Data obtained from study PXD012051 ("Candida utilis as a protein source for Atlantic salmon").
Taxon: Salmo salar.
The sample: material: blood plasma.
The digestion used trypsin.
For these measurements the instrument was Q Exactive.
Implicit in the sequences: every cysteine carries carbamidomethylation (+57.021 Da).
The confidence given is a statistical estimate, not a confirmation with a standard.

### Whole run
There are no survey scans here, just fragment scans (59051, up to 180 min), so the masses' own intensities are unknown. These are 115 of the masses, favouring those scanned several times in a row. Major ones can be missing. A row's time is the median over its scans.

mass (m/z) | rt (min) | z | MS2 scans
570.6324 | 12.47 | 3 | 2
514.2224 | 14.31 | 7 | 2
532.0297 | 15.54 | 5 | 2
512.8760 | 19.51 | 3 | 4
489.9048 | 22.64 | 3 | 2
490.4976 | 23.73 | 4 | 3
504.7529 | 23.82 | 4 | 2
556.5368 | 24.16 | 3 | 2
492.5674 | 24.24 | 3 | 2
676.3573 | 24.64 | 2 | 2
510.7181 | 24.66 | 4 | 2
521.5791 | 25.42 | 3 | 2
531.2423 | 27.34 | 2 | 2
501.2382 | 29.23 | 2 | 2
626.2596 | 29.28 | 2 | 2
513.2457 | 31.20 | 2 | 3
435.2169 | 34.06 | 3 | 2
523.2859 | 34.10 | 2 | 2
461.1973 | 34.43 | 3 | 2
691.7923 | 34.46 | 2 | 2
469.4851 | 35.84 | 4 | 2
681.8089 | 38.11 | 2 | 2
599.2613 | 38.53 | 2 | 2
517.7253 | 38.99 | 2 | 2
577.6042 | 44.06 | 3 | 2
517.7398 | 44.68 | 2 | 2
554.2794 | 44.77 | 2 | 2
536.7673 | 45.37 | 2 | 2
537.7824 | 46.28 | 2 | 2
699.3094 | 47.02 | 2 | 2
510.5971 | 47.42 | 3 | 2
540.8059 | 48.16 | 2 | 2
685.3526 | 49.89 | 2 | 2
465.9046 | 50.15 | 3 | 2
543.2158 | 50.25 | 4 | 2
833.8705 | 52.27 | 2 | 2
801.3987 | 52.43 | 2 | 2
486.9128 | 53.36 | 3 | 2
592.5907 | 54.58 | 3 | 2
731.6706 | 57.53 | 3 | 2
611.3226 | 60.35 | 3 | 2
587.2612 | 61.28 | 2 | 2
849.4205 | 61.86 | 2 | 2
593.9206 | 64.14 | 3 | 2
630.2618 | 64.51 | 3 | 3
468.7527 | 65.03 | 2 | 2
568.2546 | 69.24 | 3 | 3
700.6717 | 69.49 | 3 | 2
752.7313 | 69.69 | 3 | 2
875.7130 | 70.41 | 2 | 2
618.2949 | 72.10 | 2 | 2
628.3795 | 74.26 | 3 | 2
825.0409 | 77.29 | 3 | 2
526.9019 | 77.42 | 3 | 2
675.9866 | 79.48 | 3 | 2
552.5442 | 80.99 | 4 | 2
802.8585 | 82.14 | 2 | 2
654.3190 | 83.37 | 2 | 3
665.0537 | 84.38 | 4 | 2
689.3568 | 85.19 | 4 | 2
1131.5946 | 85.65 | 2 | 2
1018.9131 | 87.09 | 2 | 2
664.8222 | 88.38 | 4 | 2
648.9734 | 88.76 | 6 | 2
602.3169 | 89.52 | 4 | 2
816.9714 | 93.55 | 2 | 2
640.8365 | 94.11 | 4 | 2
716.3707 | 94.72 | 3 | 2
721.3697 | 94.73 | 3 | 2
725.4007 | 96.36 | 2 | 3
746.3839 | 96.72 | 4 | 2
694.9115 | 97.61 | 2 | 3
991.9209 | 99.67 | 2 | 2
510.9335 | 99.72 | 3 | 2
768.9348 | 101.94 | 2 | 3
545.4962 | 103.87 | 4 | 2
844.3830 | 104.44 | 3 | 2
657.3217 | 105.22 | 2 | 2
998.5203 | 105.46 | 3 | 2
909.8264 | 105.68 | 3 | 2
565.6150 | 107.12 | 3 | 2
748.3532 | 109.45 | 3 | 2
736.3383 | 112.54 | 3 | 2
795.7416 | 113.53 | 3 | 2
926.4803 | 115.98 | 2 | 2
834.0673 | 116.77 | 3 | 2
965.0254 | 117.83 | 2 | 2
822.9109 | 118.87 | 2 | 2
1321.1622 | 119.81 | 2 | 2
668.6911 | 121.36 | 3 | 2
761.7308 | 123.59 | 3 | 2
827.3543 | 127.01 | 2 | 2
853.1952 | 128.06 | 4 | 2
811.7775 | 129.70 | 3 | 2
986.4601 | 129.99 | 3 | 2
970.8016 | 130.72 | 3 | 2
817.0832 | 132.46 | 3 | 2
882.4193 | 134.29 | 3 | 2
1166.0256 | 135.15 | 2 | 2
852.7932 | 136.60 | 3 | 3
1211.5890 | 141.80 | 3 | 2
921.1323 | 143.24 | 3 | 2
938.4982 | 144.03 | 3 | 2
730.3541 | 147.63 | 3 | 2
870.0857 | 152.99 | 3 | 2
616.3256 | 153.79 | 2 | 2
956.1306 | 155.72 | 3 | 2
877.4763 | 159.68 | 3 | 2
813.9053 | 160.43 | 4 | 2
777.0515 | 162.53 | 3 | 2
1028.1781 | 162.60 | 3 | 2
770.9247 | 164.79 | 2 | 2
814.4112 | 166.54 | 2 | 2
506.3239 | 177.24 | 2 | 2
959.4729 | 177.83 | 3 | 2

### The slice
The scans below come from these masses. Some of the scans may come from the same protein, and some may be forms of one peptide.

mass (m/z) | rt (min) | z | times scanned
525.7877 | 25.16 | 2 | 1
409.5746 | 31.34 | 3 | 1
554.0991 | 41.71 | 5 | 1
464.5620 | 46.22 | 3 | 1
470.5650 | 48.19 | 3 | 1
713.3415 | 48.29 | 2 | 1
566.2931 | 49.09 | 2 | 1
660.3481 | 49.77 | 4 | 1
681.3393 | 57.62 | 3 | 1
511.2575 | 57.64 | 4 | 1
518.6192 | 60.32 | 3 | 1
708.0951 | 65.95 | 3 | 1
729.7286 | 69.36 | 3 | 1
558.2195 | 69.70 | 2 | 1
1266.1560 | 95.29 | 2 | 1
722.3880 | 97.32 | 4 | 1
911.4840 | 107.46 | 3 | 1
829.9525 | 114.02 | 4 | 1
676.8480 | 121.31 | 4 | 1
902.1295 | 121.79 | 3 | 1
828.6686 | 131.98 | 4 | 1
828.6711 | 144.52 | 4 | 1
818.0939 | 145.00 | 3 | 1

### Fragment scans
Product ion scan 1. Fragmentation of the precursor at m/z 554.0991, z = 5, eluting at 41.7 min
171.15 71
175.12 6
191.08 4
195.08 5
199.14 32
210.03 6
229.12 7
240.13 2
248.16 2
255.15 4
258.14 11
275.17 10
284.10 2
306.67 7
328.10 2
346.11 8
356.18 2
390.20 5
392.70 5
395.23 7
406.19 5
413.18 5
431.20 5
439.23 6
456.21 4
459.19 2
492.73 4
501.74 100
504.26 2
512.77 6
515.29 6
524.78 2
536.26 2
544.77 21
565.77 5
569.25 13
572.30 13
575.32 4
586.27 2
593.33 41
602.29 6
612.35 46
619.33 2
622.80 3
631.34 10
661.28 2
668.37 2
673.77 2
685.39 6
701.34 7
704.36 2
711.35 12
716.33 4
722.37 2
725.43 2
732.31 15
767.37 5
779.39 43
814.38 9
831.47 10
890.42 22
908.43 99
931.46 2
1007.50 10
Matched peaks: 175.12 = y1; 240.13 = b2-H2O; 255.15 = y2-NH3; 258.14 = b2; 306.67 = y6(2+); 456.21 = b4-NH3; 515.29 = y5; 572.30 = b5; 612.35 = y6; 668.37 = b6-NH3; 685.39 = b6; 711.35 = y14(2+); 725.43 = y7
Peptide: KETNVLLNPAKHGGEQTSHIPSGVPR 90%
Probably co-isolated: VVEGEPTFTK, charge 2, m/z 553.79; its peaks: 199.14 = b2; 248.16 = y2; 395.23 = y3; 593.33 = y5; 722.37 = y6; 779.39 = y7; 908.43 = y8; 1007.50 = y9

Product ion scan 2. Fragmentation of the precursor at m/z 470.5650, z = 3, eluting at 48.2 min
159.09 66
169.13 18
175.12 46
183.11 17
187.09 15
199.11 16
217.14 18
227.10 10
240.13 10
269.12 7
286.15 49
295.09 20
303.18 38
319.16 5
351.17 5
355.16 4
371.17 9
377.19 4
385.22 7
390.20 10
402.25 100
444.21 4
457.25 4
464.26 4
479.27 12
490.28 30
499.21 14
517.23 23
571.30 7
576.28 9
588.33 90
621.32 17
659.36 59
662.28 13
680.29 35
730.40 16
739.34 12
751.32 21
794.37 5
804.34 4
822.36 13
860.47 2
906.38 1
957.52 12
Matched peaks: 159.09 = immonium W; 175.12 = y1; 187.09 = b3(2+); 240.13 = b2-H2O; 286.15 = y2-NH3; 303.18 = y2; 355.16 = b3-H2O; 385.22 = y3-NH3; 402.25 = y3; 499.21 = b5-H2O; 517.23 = b5; 571.30 = y4-NH3; 588.33 = y4; 659.36 = y5; 662.28 = b6-H2O; 680.29 = b6; 730.40 = y6; 751.32 = b7; 794.37 = a8; 804.34 = b8-H2O; 822.36 = b8
Peptide: KEDGSYAAWVQR 99%

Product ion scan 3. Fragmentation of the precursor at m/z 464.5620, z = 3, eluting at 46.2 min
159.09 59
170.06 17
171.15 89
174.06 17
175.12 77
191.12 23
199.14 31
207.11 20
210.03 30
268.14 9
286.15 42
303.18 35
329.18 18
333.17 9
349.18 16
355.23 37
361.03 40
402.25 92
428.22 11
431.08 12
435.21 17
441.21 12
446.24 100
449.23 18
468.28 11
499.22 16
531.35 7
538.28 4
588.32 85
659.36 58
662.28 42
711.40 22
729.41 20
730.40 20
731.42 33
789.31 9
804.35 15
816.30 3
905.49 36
Relative to scan 2, this peptide measures about 18.01 Da lighter. Recurring here: that scan's y1, y2, y3, y4, y5 and y6. Shifted by that mass: that scan's b5 to 499.22, b6 to 662.28, b8 to 804.35.
Matched peaks: 159.09 = immonium W; 175.12 = y1; 286.15 = y2-NH3; 303.18 = y2; 402.25 = y3; 499.22 = b5; 588.32 = y4; 659.36 = y5; 662.28 = b6; 730.40 = y6; 804.35 = b8
Peptide: KED[Dehydrated]GSYAAWVQR 60%; else KE[Dehydrated]DGSYAAWVQR 15%; else KEDGS[Dehydrated]YAAWVQR 10%

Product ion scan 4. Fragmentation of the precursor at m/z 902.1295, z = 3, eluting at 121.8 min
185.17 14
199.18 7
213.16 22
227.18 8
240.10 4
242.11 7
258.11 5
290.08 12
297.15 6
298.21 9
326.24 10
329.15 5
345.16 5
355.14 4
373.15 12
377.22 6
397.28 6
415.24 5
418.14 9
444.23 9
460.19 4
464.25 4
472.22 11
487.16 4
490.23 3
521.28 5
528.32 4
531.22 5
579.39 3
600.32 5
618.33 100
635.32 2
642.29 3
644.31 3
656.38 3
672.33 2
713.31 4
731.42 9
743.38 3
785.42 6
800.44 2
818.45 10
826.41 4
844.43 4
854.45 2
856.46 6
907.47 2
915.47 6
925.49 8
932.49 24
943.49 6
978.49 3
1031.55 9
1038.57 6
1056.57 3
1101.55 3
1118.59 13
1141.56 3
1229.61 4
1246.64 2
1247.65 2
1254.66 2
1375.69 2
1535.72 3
Matched peaks: 185.17 = a2; 199.18 = internal LI-CO; 213.16 = b2; 227.18 = internal LI; 240.10 = internal QE-H2O; 242.11 = internal PGS; 258.11 = internal QE; 290.08 = internal CE; 298.21 = internal LIA; 326.24 = b3; 329.15 = internal QEA; 373.15 = internal PGSM; 377.22 = y3; 397.28 = b4; 418.14 = internal CEQ; 444.23 = internal IAMQ; 460.19 = internal AMQE; 464.25 = y4; 472.22 = internal PGSMV; 521.28 = y5; 528.32 = b5; 531.22 = internal LCEQ; 600.32 = y6-H2O; 618.33 = y6; 656.38 = b6; 785.42 = b7; 800.44 = y8-H2O; 818.45 = y8; 856.46 = b8; 915.47 = y9-NH3; 925.49 = b9-H2O; 932.49 = y9; 943.49 = b9; 1031.55 = y10; 1038.57 = b10-H2O; 1056.57 = b10; 1101.55 = y11-NH3; 1118.59 = y11; 1229.61 = y12-NH3; 1246.64 = y12; 1247.65 = y12+i; 1375.69 = y13; 1535.72 = y14
Peptide: VLIAMQEASLLCEQSVNSLPGSMVK 99%

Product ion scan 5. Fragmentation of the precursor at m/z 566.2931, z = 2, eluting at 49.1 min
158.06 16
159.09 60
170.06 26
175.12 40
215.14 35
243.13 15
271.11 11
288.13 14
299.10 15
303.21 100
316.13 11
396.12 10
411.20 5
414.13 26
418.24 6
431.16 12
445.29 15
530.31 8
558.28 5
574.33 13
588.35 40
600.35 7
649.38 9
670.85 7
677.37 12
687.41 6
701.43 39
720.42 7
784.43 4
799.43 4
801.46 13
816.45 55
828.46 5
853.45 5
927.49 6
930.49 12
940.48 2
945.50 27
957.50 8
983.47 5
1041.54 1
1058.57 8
Matched peaks: 159.09 = immonium W; 175.12 = y1; 288.13 = a2; 303.21 = y2; 316.13 = b2; 418.24 = y3; 431.16 = b3; 588.35 = y5; 701.43 = y6; 799.43 = y7-NH3; 816.45 = y7; 927.49 = y8-H2O; 945.50 = y8
Peptide: WEDIGLDKR 99%
Probably co-isolated: ELLPANQENLEAAKR, charge 3, m/z 565.97; its peaks: 243.13 = b2; 445.29 = y4; 574.33 = y5; 687.41 = y6; 801.46 = y7; 930.49 = y8

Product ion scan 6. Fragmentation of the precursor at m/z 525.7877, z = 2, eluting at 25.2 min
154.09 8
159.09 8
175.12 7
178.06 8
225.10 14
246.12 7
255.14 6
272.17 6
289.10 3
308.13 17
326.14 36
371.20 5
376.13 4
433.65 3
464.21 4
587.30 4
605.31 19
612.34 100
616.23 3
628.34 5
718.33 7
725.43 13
Relative to scan 1, this peptide measures about 1715.90 Da lighter. Shared peaks include scan 1's y1, y6 and y7.
Matched peaks: 175.12 = y1; 225.10 = internal SH; 255.14 = y2-NH3; 272.17 = y2; 308.13 = b3-H2O; 326.14 = b3; 612.34 = y6; 725.43 = y7
Peptide: TSHIPSGVPR 85%

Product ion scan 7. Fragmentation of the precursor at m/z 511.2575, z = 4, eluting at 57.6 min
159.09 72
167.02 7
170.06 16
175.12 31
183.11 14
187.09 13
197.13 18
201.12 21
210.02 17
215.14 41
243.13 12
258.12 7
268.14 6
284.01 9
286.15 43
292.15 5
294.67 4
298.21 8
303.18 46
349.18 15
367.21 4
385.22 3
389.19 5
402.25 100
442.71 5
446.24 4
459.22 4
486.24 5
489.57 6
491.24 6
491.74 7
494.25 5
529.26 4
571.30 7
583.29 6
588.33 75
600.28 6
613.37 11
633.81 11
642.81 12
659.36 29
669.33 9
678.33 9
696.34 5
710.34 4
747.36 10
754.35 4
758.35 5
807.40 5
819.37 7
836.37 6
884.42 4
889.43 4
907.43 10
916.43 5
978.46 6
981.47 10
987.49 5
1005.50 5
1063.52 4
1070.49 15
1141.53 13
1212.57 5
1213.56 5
Against scan 2, the neutral mass is about 632.33 Da heavier. Shared peaks include that scan's y1, y2, y3, y4 and y5.
Matched peaks: 159.09 = immonium W; 175.12 = y1; 215.14 = a2; 243.13 = b2; 258.12 = internal AW; 286.15 = y2-NH3; 294.67 = y4(2+); 303.18 = y2; 385.22 = y3-NH3; 402.25 = y3; 459.22 = b4-H2O; 494.25 = b8-H2O(2+); 571.30 = y4-NH3; 588.33 = y4; 659.36 = y5; 696.34 = y12-H2O(2+); 987.49 = b8-H2O; 1005.50 = b8
Peptide: ELAYRKEDGSYAAWVQR 90%

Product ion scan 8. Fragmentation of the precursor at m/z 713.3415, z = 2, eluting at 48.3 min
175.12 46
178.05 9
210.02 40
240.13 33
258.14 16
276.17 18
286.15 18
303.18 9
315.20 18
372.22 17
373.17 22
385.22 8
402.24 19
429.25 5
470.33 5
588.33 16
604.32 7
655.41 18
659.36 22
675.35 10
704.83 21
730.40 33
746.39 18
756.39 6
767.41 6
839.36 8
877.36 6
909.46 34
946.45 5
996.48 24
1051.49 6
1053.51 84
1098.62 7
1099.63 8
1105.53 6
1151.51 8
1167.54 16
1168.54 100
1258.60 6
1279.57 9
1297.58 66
Relative to scan 2, this peptide measures about 16.00 Da heavier. Shared peaks include scan 2's y1, y2 and y3. Moved by the same mass: that scan's y4 to 604.32, y5 to 675.35, y6 to 746.39.
Matched peaks: 175.12 = y1; 240.13 = b2-H2O; 258.14 = b2; 286.15 = y2-NH3; 303.18 = y2; 373.17 = b3; 385.22 = y3-NH3; 402.24 = y3; 604.32 = y4; 675.35 = y5; 704.83 = precursor-NH3(2+); 746.39 = y6; 909.46 = y7; 996.48 = y8; 1053.51 = y9; 1151.51 = y10-NH3; 1168.54 = y10; 1279.57 = y11-H2O; 1297.58 = y11
Peptide: KEDGSYAAW[Oxidation]VQR 65%

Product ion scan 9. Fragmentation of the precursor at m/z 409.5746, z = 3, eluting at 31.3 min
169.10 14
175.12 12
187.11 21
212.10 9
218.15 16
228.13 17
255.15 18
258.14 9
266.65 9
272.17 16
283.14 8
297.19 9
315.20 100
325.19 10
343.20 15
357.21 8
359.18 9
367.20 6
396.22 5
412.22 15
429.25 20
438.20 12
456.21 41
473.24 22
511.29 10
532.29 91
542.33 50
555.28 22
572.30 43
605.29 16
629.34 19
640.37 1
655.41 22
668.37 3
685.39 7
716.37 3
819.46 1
Against scan 1, the neutral mass is about 1539.76 Da lighter. Shared peaks include that scan's b2, b5 and b6.
Matched peaks: 169.10 = internal PA; 212.10 = internal NP; 218.15 = y2; 228.13 = internal LN; 258.14 = b2; 283.14 = internal NPA; 297.19 = y3-H2O; 315.20 = y3; 325.19 = internal LNP; 343.20 = b6(2+); 396.22 = internal LNPA; 412.22 = y4-NH3; 429.25 = y4; 456.21 = b4-NH3; 473.24 = b4; 532.29 = b10-NH3(2+); 542.33 = y5; 555.28 = b5-NH3; 572.30 = b5; 655.41 = y6; 668.37 = b6-NH3; 685.39 = b6
Peptide: KETNVLLNPAK 99%

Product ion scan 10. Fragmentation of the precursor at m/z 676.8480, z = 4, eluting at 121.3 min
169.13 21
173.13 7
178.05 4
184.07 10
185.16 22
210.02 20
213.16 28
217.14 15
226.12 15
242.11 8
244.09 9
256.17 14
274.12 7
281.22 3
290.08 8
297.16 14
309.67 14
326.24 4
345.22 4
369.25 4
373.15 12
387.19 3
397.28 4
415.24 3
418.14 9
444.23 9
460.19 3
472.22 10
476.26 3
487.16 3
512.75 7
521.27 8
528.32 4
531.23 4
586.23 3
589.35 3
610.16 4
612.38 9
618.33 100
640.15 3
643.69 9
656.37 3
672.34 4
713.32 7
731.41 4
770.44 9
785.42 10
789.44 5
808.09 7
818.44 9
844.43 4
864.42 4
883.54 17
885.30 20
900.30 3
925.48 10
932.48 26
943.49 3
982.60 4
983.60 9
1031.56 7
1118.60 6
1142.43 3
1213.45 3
Same neutral mass as scan 4, at another charge and at about the same time. Shared peaks include scan 4's b6, b7, b9, y5, y6, y8, y9 and y10.
Matched peaks: 185.16 = a2; 213.16 = b2; 242.11 = internal PGS; 274.12 = internal LC; 290.08 = internal CE; 309.67 = y6(2+); 326.24 = b3; 373.15 = internal PGSM; 397.28 = b4; 418.14 = internal CEQ; 444.23 = internal IAMQ; 460.19 = internal AMQE; 472.22 = internal PGSMV; 521.27 = y5; 528.32 = b5; 618.33 = y6; 656.37 = b6; 672.34 = precursor-H2O(4+); 731.41 = y7; 785.42 = b7; 818.44 = y8; 925.48 = b9-H2O; 932.48 = y9; 943.49 = b9; 1031.56 = y10
Peptide: VLIAMQEASLLCEQSVNSLPGSMVK 99%

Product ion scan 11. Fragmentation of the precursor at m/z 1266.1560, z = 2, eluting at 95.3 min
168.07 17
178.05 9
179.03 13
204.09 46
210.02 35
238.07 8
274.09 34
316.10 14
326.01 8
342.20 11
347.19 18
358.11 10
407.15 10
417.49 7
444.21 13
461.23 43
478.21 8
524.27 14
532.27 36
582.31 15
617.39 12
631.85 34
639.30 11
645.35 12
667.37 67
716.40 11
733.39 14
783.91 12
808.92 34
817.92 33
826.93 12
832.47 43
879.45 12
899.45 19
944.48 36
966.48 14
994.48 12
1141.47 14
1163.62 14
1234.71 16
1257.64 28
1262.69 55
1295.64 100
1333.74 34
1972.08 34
Matched peaks: 347.19 = y3; 444.21 = y4-NH3; 461.23 = y4; 532.27 = y5; 617.39 = b5; 631.85 = b11(2+); 645.35 = y6; 667.37 = b12(2+); 716.40 = y7; 817.92 = b15-H2O(2+); 826.93 = b15(2+); 832.47 = b7; 879.45 = y8; 899.45 = b16-H2O(2+); 966.48 = y9; 1163.62 = b10; 1257.64 = precursor-NH3(2+); 1262.69 = b11; 1333.74 = b12
Peptide: RLPHLTNPYAVAMTSYALANAEK 99%

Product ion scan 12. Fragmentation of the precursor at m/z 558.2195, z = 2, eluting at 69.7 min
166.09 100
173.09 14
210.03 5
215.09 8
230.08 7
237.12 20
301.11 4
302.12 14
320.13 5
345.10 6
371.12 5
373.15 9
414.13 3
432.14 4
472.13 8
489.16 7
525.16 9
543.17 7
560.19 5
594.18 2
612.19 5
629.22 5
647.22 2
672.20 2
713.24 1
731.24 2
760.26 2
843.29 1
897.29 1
Matched peaks: 166.09 = y1; 173.09 = internal TA; 230.08 = internal DN; 237.12 = y2; 301.11 = internal NDA; 302.12 = internal SMT-H2O; 320.13 = internal SMT; 345.10 = internal DND; 432.14 = internal SDND; 472.13 = b5-NH3; 489.16 = b5; 543.17 = b6-NH3; 560.19 = b6; 629.22 = b7-H2O; 647.22 = b7; 760.26 = b8-H2O
Peptide: GSDNDASMTAF 99%

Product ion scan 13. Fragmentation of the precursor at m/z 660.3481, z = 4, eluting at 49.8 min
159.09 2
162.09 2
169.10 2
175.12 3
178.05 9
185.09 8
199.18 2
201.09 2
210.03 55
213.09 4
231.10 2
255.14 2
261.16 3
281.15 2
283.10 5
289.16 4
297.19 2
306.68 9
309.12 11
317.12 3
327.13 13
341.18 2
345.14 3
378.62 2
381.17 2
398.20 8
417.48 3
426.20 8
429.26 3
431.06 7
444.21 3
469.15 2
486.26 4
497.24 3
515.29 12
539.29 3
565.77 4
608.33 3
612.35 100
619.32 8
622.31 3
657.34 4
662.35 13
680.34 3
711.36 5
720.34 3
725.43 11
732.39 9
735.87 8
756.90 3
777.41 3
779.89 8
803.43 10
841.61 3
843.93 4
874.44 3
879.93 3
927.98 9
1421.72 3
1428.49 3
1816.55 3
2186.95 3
Against scan 1, the neutral mass is about 128.10 Da lighter. Shared peaks include that scan's y1, y5, y6, y6(2+), y7 and y14(2+). Shifted by that mass: scan 1's b5 to 444.21 (b4 here).
Matched peaks: 169.10 = internal PA; 175.12 = y1; 185.09 = internal PS; 213.09 = b2-H2O; 231.10 = b2; 255.14 = y2-NH3; 297.19 = internal PAK; 306.68 = y6(2+); 327.13 = b3-H2O; 341.18 = internal PSGV; 345.14 = b3; 426.20 = b4-H2O; 444.21 = b4; 515.29 = y5; 539.29 = b5-H2O; 612.35 = y6; 711.36 = y14(2+); 725.43 = y7; 732.39 = y21(3+); 779.89 = y15(2+); 803.43 = y23(3+); 843.93 = y16(2+); 879.93 = b17-H2O(2+); 927.98 = y18(2+); 1421.72 = y14
Peptide: ETNVLLNPAKHGGEQTSHIPSGVPR 90%

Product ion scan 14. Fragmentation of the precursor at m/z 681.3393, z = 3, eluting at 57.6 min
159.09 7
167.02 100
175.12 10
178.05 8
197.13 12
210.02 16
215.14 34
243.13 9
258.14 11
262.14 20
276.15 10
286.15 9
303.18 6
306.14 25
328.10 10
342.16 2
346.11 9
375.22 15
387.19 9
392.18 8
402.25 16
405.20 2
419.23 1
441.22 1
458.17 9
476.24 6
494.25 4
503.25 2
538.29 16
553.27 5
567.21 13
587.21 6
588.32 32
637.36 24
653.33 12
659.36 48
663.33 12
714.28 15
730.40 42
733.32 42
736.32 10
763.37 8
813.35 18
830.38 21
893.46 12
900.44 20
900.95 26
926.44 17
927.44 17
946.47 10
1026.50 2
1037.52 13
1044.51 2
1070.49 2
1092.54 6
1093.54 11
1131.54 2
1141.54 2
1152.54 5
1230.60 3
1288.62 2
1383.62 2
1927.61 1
The same neutral mass as scan 7, at another charge and at about the same time. Recurring here: scan 7's b2, y1, y2, y3, y4 and y5.
Matched peaks: 159.09 = immonium W; 175.12 = y1; 215.14 = a2; 243.13 = b2; 286.15 = y2-NH3; 303.18 = y2; 306.14 = internal YAA; 402.25 = y3; 494.25 = b8-H2O(2+); 503.25 = b8(2+); 588.32 = y4; 659.36 = y5; 730.40 = y6; 893.46 = y7; 900.44 = y15(2+); 900.95 = y15(2+)+i; 1037.52 = y9; 1044.51 = b9-H2O; 1131.54 = b10-H2O; 1152.54 = y10
Peptide: ELAYRKEDGSYAAWVQR 99%

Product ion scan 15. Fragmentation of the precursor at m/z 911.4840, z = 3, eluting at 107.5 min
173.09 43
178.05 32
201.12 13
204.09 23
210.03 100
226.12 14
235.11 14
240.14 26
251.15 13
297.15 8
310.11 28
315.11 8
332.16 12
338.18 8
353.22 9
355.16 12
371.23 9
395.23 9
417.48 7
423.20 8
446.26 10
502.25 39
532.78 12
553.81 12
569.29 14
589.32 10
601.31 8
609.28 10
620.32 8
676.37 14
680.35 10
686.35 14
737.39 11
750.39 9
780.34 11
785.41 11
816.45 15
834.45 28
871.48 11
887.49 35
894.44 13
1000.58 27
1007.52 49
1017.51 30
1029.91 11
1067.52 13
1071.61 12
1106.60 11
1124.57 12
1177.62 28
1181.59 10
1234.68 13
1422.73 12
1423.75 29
Matched peaks: 332.16 = internal PYA; 353.22 = internal EKL-H2O; 371.23 = internal EKL; 553.81 = b10(2+); 589.32 = b11(2+); 676.37 = b6; 816.45 = y7; 887.49 = y8; 1000.58 = y9; 1007.52 = b9; 1071.61 = y10; 1106.60 = b10; 1177.62 = b11; 1234.68 = y11; 1422.73 = y13
Peptide: LPHLTNPYAVAMTSYALANAEKLNK at M+2 90%

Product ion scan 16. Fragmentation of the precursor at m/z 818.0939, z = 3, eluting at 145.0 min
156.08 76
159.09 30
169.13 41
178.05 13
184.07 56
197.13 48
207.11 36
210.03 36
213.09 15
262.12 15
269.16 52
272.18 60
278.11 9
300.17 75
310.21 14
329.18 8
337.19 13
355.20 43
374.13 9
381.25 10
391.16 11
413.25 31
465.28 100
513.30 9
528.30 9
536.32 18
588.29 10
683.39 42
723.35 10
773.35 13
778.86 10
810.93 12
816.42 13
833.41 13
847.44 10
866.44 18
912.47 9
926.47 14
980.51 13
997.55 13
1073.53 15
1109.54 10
Matched peaks: 156.08 = y1; 159.09 = immonium W; 169.13 = internal PV-CO; 197.13 = internal PV; 213.09 = internal PD; 262.12 = internal FN; 269.16 = y2; 272.18 = a2; 300.17 = b2; 310.21 = internal PVI; 329.18 = internal LNT; 381.25 = internal APVI; 391.16 = internal FNE; 413.25 = b3; 465.28 = y4; 536.32 = y5; 683.39 = y6; 926.47 = y8; 997.55 = b8; 1073.53 = y9
Peptide: WLILNTQQPDGIFNEFAPVIH 99%

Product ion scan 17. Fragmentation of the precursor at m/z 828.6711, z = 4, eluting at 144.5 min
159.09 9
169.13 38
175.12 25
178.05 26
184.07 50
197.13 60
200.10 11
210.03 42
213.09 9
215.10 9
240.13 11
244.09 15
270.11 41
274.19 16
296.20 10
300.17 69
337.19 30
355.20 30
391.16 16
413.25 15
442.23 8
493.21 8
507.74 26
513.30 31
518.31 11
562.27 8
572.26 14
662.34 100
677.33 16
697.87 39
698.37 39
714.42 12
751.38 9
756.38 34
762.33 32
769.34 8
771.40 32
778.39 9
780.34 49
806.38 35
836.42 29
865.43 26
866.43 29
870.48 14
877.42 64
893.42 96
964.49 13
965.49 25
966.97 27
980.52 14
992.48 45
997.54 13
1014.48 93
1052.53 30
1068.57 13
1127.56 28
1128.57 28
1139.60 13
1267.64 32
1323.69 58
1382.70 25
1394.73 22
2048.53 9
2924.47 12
Relative to scan 16, this peptide measures about 859.40 Da heavier. The peaks in common include scan 16's b2, b3 and b8.
Matched peaks: 159.09 = immonium W; 169.13 = internal PV-CO; 175.12 = y1; 197.13 = internal PV; 213.09 = internal PD; 270.11 = internal PDG; 274.19 = y2; 300.17 = b2; 413.25 = b3; 507.74 = y9(2+); 662.34 = y12(2+); 677.33 = y6; 697.87 = y13(2+); 698.37 = y13(2+)+i; 771.40 = y14(2+); 806.38 = y7; 877.42 = y8; 893.42 = y16(2+); 966.97 = y17(2+); 980.52 = b8-NH3; 997.54 = b8; 1014.48 = y9; 1127.56 = y10; 1323.69 = y12; 1394.73 = y13; 2924.47 = b26
Peptide: WLILNTQQPDGIFN[Deamidated]EFAPVIHAEMTGNVR 85%

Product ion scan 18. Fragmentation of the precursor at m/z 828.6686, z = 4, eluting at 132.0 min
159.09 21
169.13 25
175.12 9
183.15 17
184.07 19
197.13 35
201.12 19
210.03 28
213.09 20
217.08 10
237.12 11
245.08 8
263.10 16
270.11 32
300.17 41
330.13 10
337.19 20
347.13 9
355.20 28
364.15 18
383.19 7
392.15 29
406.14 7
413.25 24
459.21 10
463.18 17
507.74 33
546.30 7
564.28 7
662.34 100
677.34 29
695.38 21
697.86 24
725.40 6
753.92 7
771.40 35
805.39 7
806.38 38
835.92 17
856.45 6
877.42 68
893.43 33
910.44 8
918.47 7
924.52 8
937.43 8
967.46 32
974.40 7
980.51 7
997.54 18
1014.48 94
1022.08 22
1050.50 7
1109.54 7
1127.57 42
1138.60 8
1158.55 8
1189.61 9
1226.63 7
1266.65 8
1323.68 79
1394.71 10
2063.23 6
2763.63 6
The same precursor as scan 17, but 13 min earlier. Recurring here: that scan's y9(2+), y10, y12, y12(2+), y13, y13(2+), y14(2+) and y16(2+).
Matched peaks: 159.09 = immonium W; 169.13 = internal PV-CO; 175.12 = y1; 197.13 = internal PV; 213.09 = internal PD; 217.08 = internal N[Deamidated]E-CO; 245.08 = internal N[Deamidated]E; 263.10 = internal FN[Deamidated]; 270.11 = internal PDG; 300.17 = b2; 383.19 = internal PDGI; 392.15 = internal FN[Deamidated]E; 413.25 = b3; 463.18 = internal N[Deamidated]EFA; 507.74 = y9(2+); 546.30 = y5; 564.28 = y10(2+); 662.34 = y12(2+); 677.34 = y6; 697.86 = y13(2+); 771.40 = y14(2+); 806.38 = y7; 835.92 = y15(2+); 877.42 = y8; 893.43 = y16(2+); 980.51 = b8-NH3; 997.54 = b8; 1014.48 = y9; 1109.54 = y20(2+); 1127.57 = y10; 1226.63 = y11; 1266.65 = b11; 1323.68 = y12; 1394.71 = y13
Peptide: WLILNTQQPDGIFN[Deamidated]EFAPVIHAEMTGNVR 98%

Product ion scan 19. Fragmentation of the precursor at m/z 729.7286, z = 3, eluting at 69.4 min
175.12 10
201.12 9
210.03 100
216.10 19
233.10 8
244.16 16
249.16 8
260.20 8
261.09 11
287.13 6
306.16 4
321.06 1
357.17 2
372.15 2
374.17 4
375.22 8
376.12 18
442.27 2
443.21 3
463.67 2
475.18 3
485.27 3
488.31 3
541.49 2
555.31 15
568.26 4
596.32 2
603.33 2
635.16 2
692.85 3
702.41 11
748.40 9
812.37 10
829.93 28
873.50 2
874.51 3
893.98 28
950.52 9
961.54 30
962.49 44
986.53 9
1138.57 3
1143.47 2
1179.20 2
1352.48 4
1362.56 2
Matched peaks: 175.12 = y1; 216.10 = b2; 287.13 = b3; 748.40 = y12(2+); 829.93 = y13(2+); 893.98 = y14(2+); 950.52 = y15(2+); 1138.57 = y9-NH3
Peptide: NTAIKYINIGYQRELAYR at M+1 90%

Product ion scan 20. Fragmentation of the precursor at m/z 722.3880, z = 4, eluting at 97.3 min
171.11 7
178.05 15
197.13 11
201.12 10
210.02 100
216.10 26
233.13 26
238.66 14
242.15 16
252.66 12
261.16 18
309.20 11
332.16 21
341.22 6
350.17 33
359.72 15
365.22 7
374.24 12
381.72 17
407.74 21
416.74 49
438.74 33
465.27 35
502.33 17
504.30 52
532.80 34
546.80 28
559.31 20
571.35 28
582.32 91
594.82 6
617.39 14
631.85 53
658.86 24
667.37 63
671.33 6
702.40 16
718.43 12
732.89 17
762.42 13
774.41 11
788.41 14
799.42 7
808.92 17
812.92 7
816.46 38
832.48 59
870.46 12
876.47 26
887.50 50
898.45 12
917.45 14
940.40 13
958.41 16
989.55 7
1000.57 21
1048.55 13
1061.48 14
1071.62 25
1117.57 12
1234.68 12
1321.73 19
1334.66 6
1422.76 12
Against scan 11, this peptide measures about 355.23 Da heavier. The peaks in common include scan 11's b5, b7, b11(2+) and b12(2+). Moved by the same mass: that scan's y4 to 816.46 (y7 here), y5 to 887.50 (y8 here), y6 to 1000.57 (y9 here), y7 to 1071.62 (y10 here), y8 to 1234.68 (y11 here).
Matched peaks: 171.11 = internal AV; 216.10 = internal TN; 242.15 = internal AVA; 252.66 = b4(2+); 261.16 = y2; 309.20 = b5(2+); 332.16 = internal PYA; 359.72 = b6(2+); 374.24 = y3; 407.74 = b7-H2O(2+); 416.74 = b7(2+); 465.27 = b8(2+); 502.33 = y4; 504.30 = b4; 546.80 = b9(2+); 582.32 = b10(2+); 617.39 = b5; 631.85 = b11(2+); 658.86 = b12-NH3(2+); 667.37 = b12(2+); 718.43 = b6; 732.89 = b13(2+); 774.41 = b14-H2O(2+); 799.42 = y7-NH3; 812.92 = y15(2+); 816.46 = y7; 832.48 = b7; 870.46 = y8-NH3; 887.50 = y8; 1000.57 = y9; 1071.62 = y10; 1234.68 = y11; 1422.76 = y13
Peptide: RLPHLTNPYAVAMTSYALANAEKLNK 99%

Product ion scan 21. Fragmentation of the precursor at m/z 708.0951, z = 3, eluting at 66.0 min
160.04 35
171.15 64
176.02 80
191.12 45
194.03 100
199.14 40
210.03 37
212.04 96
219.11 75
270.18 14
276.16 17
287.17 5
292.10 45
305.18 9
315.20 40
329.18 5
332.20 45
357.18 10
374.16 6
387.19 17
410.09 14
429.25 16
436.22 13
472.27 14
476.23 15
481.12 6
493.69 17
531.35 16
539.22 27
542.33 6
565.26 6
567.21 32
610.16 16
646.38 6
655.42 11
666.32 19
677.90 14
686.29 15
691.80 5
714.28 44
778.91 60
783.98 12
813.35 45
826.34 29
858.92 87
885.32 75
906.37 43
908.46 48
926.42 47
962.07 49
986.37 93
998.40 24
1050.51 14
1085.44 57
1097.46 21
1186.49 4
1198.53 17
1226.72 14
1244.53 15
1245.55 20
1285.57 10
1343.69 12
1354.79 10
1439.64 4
Matched peaks: 171.15 = a2; 199.14 = b2; 270.18 = b3; 315.20 = y3; 429.25 = y4; 542.33 = y5; 655.42 = y6; 677.90 = y12(2+); 783.98 = y14(2+); 962.07 = y18(2+); 1226.72 = y11; 1354.79 = y12
Peptide: VVAEGVLVKKETNVLLNPAK at M+1 90%

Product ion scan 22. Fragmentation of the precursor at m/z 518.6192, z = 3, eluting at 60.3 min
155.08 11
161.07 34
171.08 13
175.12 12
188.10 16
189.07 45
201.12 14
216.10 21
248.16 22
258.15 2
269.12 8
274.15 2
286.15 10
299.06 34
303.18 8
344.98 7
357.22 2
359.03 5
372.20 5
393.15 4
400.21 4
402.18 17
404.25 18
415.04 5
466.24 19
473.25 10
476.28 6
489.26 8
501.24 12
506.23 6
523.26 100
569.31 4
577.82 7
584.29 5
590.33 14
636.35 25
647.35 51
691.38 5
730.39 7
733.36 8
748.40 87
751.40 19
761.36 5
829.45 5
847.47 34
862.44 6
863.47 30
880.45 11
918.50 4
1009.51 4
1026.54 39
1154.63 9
Matched peaks: 175.12 = y1; 188.10 = a2; 216.10 = b2; 269.12 = b3-H2O; 286.15 = y2-NH3; 303.18 = y2; 466.24 = y3; 476.28 = internal AIKY; 506.23 = y4-NH3; 523.26 = y4; 569.31 = y9-NH3(2+); 577.82 = y9(2+); 636.35 = y5; 691.38 = b6; 733.36 = y6-NH3; 863.47 = y7; 918.50 = b8; 1009.51 = y8-NH3; 1026.54 = y8; 1154.63 = y9
Peptide: NTAIKYINIGYQR 99%

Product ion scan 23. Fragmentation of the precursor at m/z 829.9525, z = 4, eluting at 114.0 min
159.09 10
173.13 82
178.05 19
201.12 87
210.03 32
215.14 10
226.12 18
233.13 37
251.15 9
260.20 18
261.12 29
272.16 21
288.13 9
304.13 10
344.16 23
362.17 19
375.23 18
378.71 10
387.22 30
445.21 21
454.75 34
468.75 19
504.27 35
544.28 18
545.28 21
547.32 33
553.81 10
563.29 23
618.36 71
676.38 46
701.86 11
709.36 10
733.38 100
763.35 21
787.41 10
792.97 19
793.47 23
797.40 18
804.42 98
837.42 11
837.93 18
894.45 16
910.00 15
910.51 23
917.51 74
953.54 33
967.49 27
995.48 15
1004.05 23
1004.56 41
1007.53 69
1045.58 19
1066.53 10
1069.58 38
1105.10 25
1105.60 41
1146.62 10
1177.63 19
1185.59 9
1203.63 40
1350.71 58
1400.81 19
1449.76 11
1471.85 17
Matched peaks: 260.20 = y2; 304.13 = internal AMT; 378.71 = b7-NH3(2+); 387.22 = b7(2+); 468.75 = b8(2+); 504.27 = b9(2+); 553.81 = b10(2+); 563.29 = internal PHLTN; 676.38 = b6; 792.97 = y14(2+); 793.47 = y14(2+)+i; 953.54 = y17(2+); 1004.05 = y18(2+); 1004.56 = y18(2+)+i; 1007.53 = b9; 1069.58 = y19(2+); 1105.10 = y20(2+); 1105.60 = precursor(3+); 1177.63 = b11; 1400.81 = y12; 1471.85 = y13
Peptide: LPHLTNPYAVAMTSYALANAEKLNKETLLK at M+2 90%

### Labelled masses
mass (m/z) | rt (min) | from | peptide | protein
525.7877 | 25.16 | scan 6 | TSHIPSGVPR | Complement C3 (A0A1S3QRL5)
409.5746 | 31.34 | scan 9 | KETNVLLNPAK | Complement C3 (A0A1S3QRL5)
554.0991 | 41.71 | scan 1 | KETNVLLNPAKHGGEQTSHIPSGVPR | Complement C3 (A0A1S3QRL5)
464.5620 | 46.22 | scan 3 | KED[Dehydrated]GSYAAWVQR (site uncertain) | Complement C3 (A0A1S3QRL5)
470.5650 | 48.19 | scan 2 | KEDGSYAAWVQR | Complement C3 (A0A1S3QRL5)
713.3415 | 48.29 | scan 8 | KEDGSYAAW[Oxidation]VQR (uncertain) | Complement C3 (A0A1S3QRL5), if the peptide is right
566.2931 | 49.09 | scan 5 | WEDIGLDKR | Complement C3 (A0A1S3QRL5)
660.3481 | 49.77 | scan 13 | ETNVLLNPAKHGGEQTSHIPSGVPR | Complement C3 (A0A1S3QRL5)
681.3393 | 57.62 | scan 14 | ELAYRKEDGSYAAWVQR | Complement C3 (A0A1S3QRL5)
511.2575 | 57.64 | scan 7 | ELAYRKEDGSYAAWVQR | Complement C3 (A0A1S3QRL5)
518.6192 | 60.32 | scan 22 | NTAIKYINIGYQR | Complement C3 (A0A1S3QRL5)
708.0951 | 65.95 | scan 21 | VVAEGVLVKKETNVLLNPAK at M+1 | Complement C3 (A0A1S3QRL5)
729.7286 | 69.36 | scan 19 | NTAIKYINIGYQRELAYR at M+1 | Complement C3 (A0A1S3QRL5)
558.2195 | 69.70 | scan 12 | GSDNDASMTAF | Complement C3 (A0A1S3QRL5)
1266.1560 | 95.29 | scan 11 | RLPHLTNPYAVAMTSYALANAEK | Complement C3 (A0A1S3QRL5)
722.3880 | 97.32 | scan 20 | RLPHLTNPYAVAMTSYALANAEKLNK | Complement C3 (A0A1S3QRL5)
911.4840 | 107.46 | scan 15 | LPHLTNPYAVAMTSYALANAEKLNK at M+2 | Complement C3 (A0A1S3QRL5)
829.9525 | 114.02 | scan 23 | LPHLTNPYAVAMTSYALANAEKLNKETLLK at M+2 | Complement C3 (A0A1S3QRL5)
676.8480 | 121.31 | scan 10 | VLIAMQEASLLCEQSVNSLPGSMVK | Complement C3 (A0A1S3QRL5)
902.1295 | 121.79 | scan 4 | VLIAMQEASLLCEQSVNSLPGSMVK | Complement C3 (A0A1S3QRL5)
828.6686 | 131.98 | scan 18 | WLILNTQQPDGIFN[Deamidated]EFAPVIHAEMTGNVR | Complement C3 (A0A1S3QRL5)
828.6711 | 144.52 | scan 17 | WLILNTQQPDGIFN[Deamidated]EFAPVIHAEMTGNVR | Complement C3 (A0A1S3QRL5)
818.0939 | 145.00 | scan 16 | WLILNTQQPDGIFNEFAPVIH | Complement C3 (A0A1S3QRL5)

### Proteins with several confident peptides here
- Scans 1, 2, 3, 4, 5, 6, 7, 9, 10, 11, 12, 13, 14, 15, 16, 17, 18, 19, 20, 21, 22 and 23: 18 peptides of Complement C3 (LOC106595495, A0A1S3QRL5). These scans cover residues 935-969, 1036-1074, 1108-1172 and 1180-1210 of its 1664 residues. Scan 8 may belong here too.